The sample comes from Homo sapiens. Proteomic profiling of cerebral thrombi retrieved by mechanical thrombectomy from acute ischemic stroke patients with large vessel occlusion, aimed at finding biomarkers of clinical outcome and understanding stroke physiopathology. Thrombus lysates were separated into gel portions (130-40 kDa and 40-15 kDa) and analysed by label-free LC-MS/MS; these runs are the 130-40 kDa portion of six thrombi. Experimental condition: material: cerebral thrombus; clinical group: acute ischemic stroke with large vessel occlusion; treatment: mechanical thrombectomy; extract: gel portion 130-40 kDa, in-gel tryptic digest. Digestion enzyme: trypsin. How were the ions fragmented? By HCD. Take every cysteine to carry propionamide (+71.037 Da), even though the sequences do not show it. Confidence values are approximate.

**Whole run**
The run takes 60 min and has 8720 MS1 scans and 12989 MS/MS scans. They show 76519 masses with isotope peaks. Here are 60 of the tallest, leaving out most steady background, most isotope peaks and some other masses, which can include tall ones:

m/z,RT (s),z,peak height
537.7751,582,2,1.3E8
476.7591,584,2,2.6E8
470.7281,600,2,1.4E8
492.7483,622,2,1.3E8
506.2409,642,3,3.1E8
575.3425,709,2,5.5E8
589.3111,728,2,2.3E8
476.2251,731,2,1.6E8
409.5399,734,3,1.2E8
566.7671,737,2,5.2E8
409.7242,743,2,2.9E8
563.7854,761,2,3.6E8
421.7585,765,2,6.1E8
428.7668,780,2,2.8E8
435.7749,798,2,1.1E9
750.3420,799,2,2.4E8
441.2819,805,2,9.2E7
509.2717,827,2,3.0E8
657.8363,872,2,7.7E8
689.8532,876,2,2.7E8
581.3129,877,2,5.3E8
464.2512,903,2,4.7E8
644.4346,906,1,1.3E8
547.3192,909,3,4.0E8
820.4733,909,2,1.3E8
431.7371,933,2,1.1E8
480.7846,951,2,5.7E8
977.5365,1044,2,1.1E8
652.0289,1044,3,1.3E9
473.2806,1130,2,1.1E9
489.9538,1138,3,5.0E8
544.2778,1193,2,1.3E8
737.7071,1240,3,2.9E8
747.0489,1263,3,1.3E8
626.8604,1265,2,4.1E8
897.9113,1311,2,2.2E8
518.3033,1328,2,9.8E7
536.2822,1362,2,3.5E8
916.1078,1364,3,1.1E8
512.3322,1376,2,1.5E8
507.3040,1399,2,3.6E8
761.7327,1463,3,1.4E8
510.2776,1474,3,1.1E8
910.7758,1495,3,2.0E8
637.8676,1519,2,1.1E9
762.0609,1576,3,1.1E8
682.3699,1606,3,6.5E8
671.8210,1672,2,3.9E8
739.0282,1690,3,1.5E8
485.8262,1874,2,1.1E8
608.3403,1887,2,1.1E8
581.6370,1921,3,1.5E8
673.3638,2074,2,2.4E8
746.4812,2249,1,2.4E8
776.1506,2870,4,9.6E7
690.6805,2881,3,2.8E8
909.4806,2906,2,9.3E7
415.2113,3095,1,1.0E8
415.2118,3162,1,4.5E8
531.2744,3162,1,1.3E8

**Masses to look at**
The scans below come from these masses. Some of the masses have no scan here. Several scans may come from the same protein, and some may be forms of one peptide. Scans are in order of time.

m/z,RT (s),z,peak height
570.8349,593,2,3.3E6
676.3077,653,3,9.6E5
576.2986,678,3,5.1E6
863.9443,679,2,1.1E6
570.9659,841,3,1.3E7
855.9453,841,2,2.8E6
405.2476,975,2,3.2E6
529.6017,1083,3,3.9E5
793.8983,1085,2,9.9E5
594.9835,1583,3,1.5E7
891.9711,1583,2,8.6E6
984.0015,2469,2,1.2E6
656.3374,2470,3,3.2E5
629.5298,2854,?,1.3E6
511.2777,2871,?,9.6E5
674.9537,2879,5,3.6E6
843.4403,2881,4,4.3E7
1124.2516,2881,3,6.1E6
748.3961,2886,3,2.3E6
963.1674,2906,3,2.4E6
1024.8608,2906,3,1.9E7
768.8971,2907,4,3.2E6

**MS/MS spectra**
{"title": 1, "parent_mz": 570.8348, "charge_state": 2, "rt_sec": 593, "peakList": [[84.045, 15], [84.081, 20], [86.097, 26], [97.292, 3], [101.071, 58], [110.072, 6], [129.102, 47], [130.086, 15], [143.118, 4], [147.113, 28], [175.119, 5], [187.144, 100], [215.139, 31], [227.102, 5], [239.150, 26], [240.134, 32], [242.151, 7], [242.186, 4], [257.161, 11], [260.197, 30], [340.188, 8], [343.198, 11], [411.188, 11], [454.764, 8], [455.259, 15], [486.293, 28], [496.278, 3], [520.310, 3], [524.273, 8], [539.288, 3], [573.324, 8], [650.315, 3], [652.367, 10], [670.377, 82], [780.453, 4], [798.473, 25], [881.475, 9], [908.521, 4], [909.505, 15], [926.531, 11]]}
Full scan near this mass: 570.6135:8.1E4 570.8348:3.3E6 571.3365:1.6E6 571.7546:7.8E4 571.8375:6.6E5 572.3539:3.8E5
Match: TLQKPSPELK
Confidence: 99%
Next best: none found
Protein: Talin-1 (TLN1, Q9Y490)
Fragment ions: imm. E-H2O 84.045, imm. K-NH3 84.081, imm. L/I 86.097, imm. Q 101.071, y1-H2O 129.102, y1-NH3 130.086, y1 147.113, a2 187.144, b2 215.139, internal PE 227.102, internal LQ 242.151, y2-H2O 242.186, internal QK 257.161, y2 260.197, internal PEL 340.188, b3 343.198, internal PSPE 411.188, y8-H2O++ 454.764, y8-NH3++ 455.259, y4 486.293, y9++ 520.310, internal PSPEL 524.273, y5 573.324, y6-H2O 652.367, y6 670.377, y7 798.473, b8 881.475, y8-H2O 908.521, y8-NH3 909.505, y8 926.531

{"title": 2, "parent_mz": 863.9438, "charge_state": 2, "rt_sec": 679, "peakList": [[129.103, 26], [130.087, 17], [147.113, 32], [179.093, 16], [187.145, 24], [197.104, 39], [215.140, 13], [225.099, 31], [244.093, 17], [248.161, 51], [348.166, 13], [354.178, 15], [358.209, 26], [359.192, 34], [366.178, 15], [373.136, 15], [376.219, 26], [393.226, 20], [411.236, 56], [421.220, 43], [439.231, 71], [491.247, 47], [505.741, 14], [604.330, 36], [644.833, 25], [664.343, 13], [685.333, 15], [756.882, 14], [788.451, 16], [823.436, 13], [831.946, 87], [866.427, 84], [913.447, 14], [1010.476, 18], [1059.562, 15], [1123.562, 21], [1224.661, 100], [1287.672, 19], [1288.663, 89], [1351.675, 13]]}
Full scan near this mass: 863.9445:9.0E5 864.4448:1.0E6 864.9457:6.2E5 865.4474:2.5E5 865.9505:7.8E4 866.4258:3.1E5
Match: TLSHPQQM[Oxidation]ALLDQTK
Confidence: 99%
Next best: none found
Protein: Talin-1 (TLN1, Q9Y490)
Fragment ions: y1-H2O 129.103, y1-NH3 130.087, y1 147.113, a2 187.145, internal SH-CO 197.104, b2 215.140, internal SH 225.099, internal DQ 244.093, y2 248.161, internal PQQ 354.178, y3-H2O 358.209, y3-NH3 359.192, y3 376.219, a4 411.236, b4-H2O 421.220, b4 439.231, y4 491.247, b9++ 505.741, y5 604.330, y11++ 644.833, b6 664.343, internal PQQM[Oxidation]AL 685.333, y13++ 756.882, y7 788.451, p-CH4SO++ 831.946, b9 1010.476, b10-CH4SO 1059.562, b10 1123.562, y11-CH4SO 1224.661, b12-CH4SO 1287.672, y11 1288.663, b12 1351.675

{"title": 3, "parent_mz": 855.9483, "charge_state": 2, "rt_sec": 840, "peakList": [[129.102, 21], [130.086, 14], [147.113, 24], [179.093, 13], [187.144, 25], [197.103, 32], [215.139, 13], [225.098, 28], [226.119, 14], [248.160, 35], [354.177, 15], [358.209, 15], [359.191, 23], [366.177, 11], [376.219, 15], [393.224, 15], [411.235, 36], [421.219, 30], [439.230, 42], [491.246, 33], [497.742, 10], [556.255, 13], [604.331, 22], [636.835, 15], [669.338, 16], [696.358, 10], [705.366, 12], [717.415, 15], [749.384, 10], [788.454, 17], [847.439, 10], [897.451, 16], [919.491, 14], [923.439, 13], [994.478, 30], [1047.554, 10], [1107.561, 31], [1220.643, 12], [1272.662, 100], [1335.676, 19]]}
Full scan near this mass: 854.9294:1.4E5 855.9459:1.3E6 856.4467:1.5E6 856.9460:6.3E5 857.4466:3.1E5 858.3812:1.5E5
Against scan 2, this peptide measures about 15.99 Da lighter. The peaks in common include scan 2's b2, b4, y1, y2, y3, y4, y5 and y7. Moved by the same mass, divided by the ion's charge: scan 2's b9 to 994.478, b9++ to 497.742, b10 to 1107.561, b12 to 1335.676, y11 to 1272.662.
Match: TLSHPQQMALLDQTK
Confidence: 99%
Next best: none found
Protein: Talin-1 (TLN1, Q9Y490)
Fragment ions: y1-H2O 129.102, y1-NH3 130.086, y1 147.113, a2 187.144, internal SH-CO 197.103, b2 215.139, internal SH 225.098, internal PQ 226.119, y2 248.160, internal PQQ 354.177, y3-H2O 358.209, y3-NH3 359.191, y3 376.219, a4 411.235, b4-H2O 421.219, b4 439.230, y4 491.246, b9++ 497.742, internal PQQMA 556.255, y5 604.331, y11++ 636.835, internal PQQMAL 669.338, y12-H2O++ 696.358, y12++ 705.366, y6 717.415, y7 788.454, p-NH3++ 847.439, y8 919.491, b8 923.439, b9 994.478, y9 1047.554, b10 1107.561, b11 1220.643, y11 1272.662, b12 1335.676

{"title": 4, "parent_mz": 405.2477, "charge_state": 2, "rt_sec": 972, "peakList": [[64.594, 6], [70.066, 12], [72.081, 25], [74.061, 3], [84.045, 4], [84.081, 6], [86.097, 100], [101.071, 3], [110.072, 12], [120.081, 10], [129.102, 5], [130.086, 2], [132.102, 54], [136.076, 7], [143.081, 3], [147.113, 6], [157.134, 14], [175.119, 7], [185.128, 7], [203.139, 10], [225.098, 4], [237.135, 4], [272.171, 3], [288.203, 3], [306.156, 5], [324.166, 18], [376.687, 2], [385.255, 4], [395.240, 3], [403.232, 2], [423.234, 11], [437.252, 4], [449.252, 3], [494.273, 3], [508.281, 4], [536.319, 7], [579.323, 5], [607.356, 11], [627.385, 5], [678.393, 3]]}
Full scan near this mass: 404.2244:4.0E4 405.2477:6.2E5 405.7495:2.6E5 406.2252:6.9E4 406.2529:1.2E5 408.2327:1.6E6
Match: VSHVLAAL
Confidence: 98%
Next best: none found
Protein: Talin-1 (TLN1, Q9Y490)
Fragment ions: imm. V 72.081, imm. L/I 86.097, imm. H 110.072, y1 132.102, internal AA 143.081, y2-H2O 185.128, y2 203.139, internal SH 225.098, internal HV 237.135, b3-H2O 306.156, b3 324.166, a4 395.240, b4 423.234, internal SHVL 437.252, b5 536.319, b6 607.356, b7 678.393

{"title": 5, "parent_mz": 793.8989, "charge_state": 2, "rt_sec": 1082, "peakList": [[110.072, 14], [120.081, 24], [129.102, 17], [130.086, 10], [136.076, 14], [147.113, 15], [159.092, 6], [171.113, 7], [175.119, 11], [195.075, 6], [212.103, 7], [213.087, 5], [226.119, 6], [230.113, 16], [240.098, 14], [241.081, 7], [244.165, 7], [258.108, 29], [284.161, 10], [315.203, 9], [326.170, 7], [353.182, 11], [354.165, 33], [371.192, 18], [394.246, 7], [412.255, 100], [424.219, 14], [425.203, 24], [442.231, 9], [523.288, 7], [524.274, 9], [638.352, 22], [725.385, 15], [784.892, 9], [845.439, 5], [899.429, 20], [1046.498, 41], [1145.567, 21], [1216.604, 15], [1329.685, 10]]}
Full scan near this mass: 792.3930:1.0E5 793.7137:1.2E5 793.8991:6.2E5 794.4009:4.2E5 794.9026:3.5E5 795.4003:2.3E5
Match: QELAVFCSPEPPAK
Confidence: 99%
Next best: none found
Protein: Talin-1 (TLN1, Q9Y490)
Fragment ions: imm. F 120.081, y1-H2O 129.102, y1-NH3 130.086, y1 147.113, internal AV 171.113, a2 230.113, b2-H2O 240.098, b2-NH3 241.081, b2 258.108, y3 315.203, b3-H2O 353.182, b3-NH3 354.165, b3 371.192, y4-H2O 394.246, y4 412.255, b4-H2O 424.219, b4-NH3 425.203, b4 442.231, b5-H2O 523.288, b5-NH3 524.274, y6 638.352, y7 725.385, p-H2O++ 784.892, y8 899.429, b9 1046.498, y10 1145.567, y11 1216.604, y12 1329.685

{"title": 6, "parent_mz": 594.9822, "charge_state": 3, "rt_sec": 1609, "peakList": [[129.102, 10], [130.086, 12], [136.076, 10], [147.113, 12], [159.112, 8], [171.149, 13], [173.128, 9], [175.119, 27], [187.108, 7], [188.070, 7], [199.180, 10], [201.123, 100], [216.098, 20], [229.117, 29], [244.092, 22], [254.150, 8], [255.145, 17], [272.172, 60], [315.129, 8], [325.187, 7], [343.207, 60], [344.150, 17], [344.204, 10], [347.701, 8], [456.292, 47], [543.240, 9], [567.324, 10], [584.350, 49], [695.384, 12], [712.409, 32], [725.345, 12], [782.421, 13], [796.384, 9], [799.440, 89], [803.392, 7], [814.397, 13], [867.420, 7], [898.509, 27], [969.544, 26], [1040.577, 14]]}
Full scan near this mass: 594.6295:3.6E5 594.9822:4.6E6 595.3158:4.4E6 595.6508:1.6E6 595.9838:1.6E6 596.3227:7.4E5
Match: DLDQASLAAVSQQLAPR
Confidence: 99%
Next best: none found
Protein: Talin-1 (TLN1, Q9Y490)
Fragment ions: internal VS-CO 159.112, y1 175.119, internal VS 187.108, a2 201.123, internal SQ 216.098, b2 229.117, internal DQ 244.092, y2-NH3 255.145, y2 272.172, internal DQA 315.129, y3 343.207, y4 456.292, b5 543.240, y5-NH3 567.324, y5 584.350, y6-NH3 695.384, y6 712.409, b7-H2O 725.345, y7-NH3 782.421, b8-H2O 796.384, y7 799.440, b8 814.397, b9-H2O 867.420, y8 898.509, y9 969.544, y10 1040.577

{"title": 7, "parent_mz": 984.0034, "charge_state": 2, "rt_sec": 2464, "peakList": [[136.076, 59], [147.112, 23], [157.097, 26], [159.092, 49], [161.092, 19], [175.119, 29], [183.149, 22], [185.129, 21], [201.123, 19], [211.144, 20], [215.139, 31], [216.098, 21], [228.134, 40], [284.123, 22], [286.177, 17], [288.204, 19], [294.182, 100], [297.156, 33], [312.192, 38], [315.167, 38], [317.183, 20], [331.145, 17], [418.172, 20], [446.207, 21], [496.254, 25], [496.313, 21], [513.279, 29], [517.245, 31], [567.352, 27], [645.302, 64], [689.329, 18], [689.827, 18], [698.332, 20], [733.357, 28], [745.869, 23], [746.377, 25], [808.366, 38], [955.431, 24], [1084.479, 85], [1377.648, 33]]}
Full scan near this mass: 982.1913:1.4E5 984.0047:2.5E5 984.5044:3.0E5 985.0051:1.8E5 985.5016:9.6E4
Match: VSQMAQYFEPLTLAAVGAA
Confidence: 99%
Next best: none found
Protein: Talin-1 (TLN1, Q9Y490)
Fragment ions: imm. Y 136.076, y2 161.092, internal AVG 228.134, internal TLA 286.177, internal PLT-H2O 294.182, b3-H2O 297.156, internal PLT 312.192, b3 315.167, y4 317.183, internal QMA 331.145, b4 446.207, internal PLTLA 496.313, b5 517.245, internal PLTLAA 567.352, b6 645.302, b7 808.366, b8 955.431, b9 1084.479, b12-H2O 1377.648

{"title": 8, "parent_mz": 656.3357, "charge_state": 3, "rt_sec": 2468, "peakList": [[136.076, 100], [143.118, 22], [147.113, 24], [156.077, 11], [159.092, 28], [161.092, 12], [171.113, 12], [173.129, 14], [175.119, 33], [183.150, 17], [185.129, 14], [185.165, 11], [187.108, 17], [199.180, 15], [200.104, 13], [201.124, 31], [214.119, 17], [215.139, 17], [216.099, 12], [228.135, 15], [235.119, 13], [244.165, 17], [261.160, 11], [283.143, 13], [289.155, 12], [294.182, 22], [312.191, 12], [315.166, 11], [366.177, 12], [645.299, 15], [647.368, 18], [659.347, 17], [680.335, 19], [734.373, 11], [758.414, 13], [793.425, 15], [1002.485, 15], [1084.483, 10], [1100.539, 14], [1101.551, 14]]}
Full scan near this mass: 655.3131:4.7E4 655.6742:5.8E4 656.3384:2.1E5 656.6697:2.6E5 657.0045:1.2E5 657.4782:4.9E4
Same neutral mass as scan 7, in a different charge state and at about the same time. Shared peaks include scan 7's b3, b6, b9 and y2.
Match: VSQMAQYFEPLTLAAVGAA
Confidence: 80%
Next best: something unlisted - 20%
Protein: Talin-1 (TLN1, Q9Y490), if the peptide is right
Fragment ions: imm. Y 136.076, y2 161.092, b2 187.108, y3-H2O 200.104, internal AVG 228.135, internal PLT-H2O 294.182, internal PLT 312.191, b3 315.166, b6 645.299, b9 1084.483

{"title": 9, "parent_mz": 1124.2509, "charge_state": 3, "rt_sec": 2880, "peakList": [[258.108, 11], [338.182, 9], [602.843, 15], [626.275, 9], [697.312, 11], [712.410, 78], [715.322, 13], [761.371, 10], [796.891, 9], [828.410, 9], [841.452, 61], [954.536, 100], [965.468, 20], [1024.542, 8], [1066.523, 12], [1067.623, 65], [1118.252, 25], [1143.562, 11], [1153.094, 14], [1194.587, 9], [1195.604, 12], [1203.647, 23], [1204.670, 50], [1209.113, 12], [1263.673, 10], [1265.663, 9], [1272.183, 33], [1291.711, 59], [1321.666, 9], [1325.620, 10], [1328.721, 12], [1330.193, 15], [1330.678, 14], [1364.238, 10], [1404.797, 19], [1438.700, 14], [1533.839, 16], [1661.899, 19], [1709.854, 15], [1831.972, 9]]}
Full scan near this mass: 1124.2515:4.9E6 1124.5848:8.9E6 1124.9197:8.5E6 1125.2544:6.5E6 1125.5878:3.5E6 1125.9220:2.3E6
Match: EGISQEALHTQMLTAVQEISHLIEPLANAAR
Confidence: 99%
Next best: none found
Protein: Talin-1 (TLN1, Q9Y490)
Fragment ions: internal QE 258.108, internal ISH 338.182, y11++ 602.843, b6-H2O 626.275, b7-H2O 697.312, y7 712.410, b7 715.322, b14-H2O++ 761.371, b15-H2O++ 796.891, b8 828.410, y8 841.452, y9 954.536, b9 965.468, y28+++ 1024.542, b10 1066.523, y10 1067.623, p-H2O+++ 1118.252, b21-H2O++ 1143.562, b11 1194.587, y22++ 1203.647, y11 1204.670, b22++ 1209.113, y23-NH3++ 1263.673, b23++ 1265.663, y23++ 1272.183, y12 1291.711, b24-NH3++ 1321.666, b12 1325.620, y24++ 1328.721, y25++ 1364.238, y13 1404.797, b13 1438.700, y14 1533.839, y15 1661.899, b16 1709.854

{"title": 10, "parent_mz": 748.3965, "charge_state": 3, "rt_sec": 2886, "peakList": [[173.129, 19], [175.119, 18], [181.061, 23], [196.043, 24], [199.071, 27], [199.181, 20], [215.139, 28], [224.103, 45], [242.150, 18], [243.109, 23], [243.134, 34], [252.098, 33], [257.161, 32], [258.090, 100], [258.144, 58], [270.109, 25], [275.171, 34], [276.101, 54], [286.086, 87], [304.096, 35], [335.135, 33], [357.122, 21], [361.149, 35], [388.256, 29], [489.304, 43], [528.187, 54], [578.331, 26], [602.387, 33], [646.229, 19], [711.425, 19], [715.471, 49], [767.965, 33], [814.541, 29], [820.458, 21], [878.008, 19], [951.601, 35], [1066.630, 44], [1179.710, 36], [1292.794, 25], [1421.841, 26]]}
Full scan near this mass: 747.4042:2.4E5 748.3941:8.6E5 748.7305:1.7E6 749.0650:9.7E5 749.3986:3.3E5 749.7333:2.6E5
Match: ECANGYLELLDHVLLTLQK
Confidence: 99%
Next best: none found
Protein: Talin-1 (TLN1, Q9Y490)
Fragment ions: internal LT 215.139, internal LQ 242.150, internal ANG 243.109, internal LE 243.134, y2-H2O 257.161, y2-NH3 258.144, y2 275.171, a2 276.101, b2-H2O 286.086, b2 304.096, internal NGY 335.135, b3-H2O 357.122, y3 388.256, y4 489.304, b5-H2O 528.187, y5 602.387, y12++ 711.425, y6 715.471, y13++ 767.965, y7 814.541, y15++ 878.008, y8 951.601, y9 1066.630, y10 1179.710, y11 1292.794, y12 1421.841

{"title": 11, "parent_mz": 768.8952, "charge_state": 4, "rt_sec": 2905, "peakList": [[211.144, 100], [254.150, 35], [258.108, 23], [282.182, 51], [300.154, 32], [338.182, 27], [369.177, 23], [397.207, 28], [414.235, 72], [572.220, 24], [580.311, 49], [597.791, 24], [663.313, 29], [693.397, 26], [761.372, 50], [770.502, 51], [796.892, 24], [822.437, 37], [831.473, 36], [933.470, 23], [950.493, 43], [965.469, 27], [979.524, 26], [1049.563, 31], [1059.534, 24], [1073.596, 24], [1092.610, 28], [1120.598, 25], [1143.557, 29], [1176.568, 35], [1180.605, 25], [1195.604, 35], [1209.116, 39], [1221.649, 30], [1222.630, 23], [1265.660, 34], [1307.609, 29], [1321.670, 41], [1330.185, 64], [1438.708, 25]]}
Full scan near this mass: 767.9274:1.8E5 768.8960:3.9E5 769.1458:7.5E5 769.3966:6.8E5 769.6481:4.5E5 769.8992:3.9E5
Relative to scan 9, the neutral mass is about 298.18 Da lighter. Recurring here: that scan's b9, b13, b22++ and b23++. Shifted by that mass: that scan's y7 to 414.235 (y4 here).
Match: EGISQEALHTQMLTAVQEISHLIEPLAN
Confidence: 90%
Next best: none found
Protein: Talin-1 (TLN1, Q9Y490)
Fragment ions: internal PL 211.144, internal QE 258.108, internal PLA 282.182, b3 300.154, internal ISH 338.182, b4-H2O 369.177, y4-NH3 397.207, y4 414.235, b11++ 597.791, b12++ 663.313, b14-H2O++ 761.372, b15-H2O++ 796.892, b9 965.469, b21-H2O++ 1143.557, b11-H2O 1176.568, b22++ 1209.116, b23++ 1265.660, b12-H2O 1307.609, b24-NH3++ 1321.670, b24++ 1330.185, b13 1438.708

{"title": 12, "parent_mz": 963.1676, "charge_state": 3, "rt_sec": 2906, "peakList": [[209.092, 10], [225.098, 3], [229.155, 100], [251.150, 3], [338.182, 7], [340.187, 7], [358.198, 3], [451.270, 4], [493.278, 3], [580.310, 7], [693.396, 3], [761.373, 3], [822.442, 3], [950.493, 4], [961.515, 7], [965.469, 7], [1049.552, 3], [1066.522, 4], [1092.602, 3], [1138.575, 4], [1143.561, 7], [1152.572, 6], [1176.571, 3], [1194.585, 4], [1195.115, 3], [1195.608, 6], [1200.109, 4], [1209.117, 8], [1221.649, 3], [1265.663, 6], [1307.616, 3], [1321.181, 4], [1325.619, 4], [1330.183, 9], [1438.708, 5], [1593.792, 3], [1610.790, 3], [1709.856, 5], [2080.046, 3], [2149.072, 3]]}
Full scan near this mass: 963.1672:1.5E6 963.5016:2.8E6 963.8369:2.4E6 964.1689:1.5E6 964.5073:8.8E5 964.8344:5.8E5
Relative to scan 11, the neutral mass is about 185.07 Da lighter. The two peak together, so the shorter may have broken off the longer in the ion source. The peaks in common include that scan's b9, b13, b22++, b23++ and b24++.
Match: EGISQEALHTQMLTAVQEISHLIEPL
Confidence: 90%
Next best: none found
Protein: Talin-1 (TLN1, Q9Y490)
Fragment ions: internal SH 225.098, y2 229.155, internal LH 251.150, internal ISH 338.182, y3-H2O 340.187, y3 358.198, internal ISHL 451.270, internal HLIE 493.278, b14-H2O++ 761.373, b9 965.469, b10 1066.522, b21-H2O++ 1143.561, b21++ 1152.572, b11-H2O 1176.571, b11 1194.585, b22-H2O++ 1200.109, b22++ 1209.117, b23++ 1265.663, b12-H2O 1307.616, b24-H2O++ 1321.181, b12 1325.619, b24++ 1330.183, b13 1438.708, b15 1610.790, b16 1709.856, b19 2080.046, b20-H2O 2149.072

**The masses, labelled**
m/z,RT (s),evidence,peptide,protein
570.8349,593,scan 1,TLQKPSPELK,TLN1
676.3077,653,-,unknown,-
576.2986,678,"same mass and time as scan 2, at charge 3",TLSHPQQM[Oxidation]ALLDQTK,TLN1
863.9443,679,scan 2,TLSHPQQM[Oxidation]ALLDQTK,TLN1
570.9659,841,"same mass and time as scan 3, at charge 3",TLSHPQQMALLDQTK,TLN1
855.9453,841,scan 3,TLSHPQQMALLDQTK,TLN1
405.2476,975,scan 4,VSHVLAAL,TLN1
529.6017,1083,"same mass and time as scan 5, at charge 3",QELAVFCSPEPPAK,TLN1
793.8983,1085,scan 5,QELAVFCSPEPPAK,TLN1
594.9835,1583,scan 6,DLDQASLAAVSQQLAPR,TLN1
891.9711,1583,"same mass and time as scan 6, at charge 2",DLDQASLAAVSQQLAPR,TLN1
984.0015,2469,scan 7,VSQMAQYFEPLTLAAVGAA,TLN1
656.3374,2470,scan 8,VSQMAQYFEPLTLAAVGAA (uncertain),"TLN1, if the peptide is right"
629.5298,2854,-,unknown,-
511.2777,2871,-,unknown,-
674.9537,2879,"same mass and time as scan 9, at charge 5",EGISQEALHTQMLTAVQEISHLIEPLANAAR,TLN1
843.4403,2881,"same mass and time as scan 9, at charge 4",EGISQEALHTQMLTAVQEISHLIEPLANAAR,TLN1
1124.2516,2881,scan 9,EGISQEALHTQMLTAVQEISHLIEPLANAAR,TLN1
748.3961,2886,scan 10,ECANGYLELLDHVLLTLQK,TLN1
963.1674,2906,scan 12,EGISQEALHTQMLTAVQEISHLIEPL,TLN1
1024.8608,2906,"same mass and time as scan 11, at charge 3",EGISQEALHTQMLTAVQEISHLIEPLAN,TLN1
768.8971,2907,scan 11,EGISQEALHTQMLTAVQEISHLIEPLAN,TLN1

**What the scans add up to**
- Scans 1, 2, 3, 4, 5, 6, 7, 9, 10, 11 and 12: 10 peptides of Talin-1 (TLN1, Q9Y490). These scans cover residues 1674-1721, 1731-1749, 1752-1766, 1961-1968, 2155-2168 and 2242-2266 of its 2541 residues. Scan 8 may belong here too.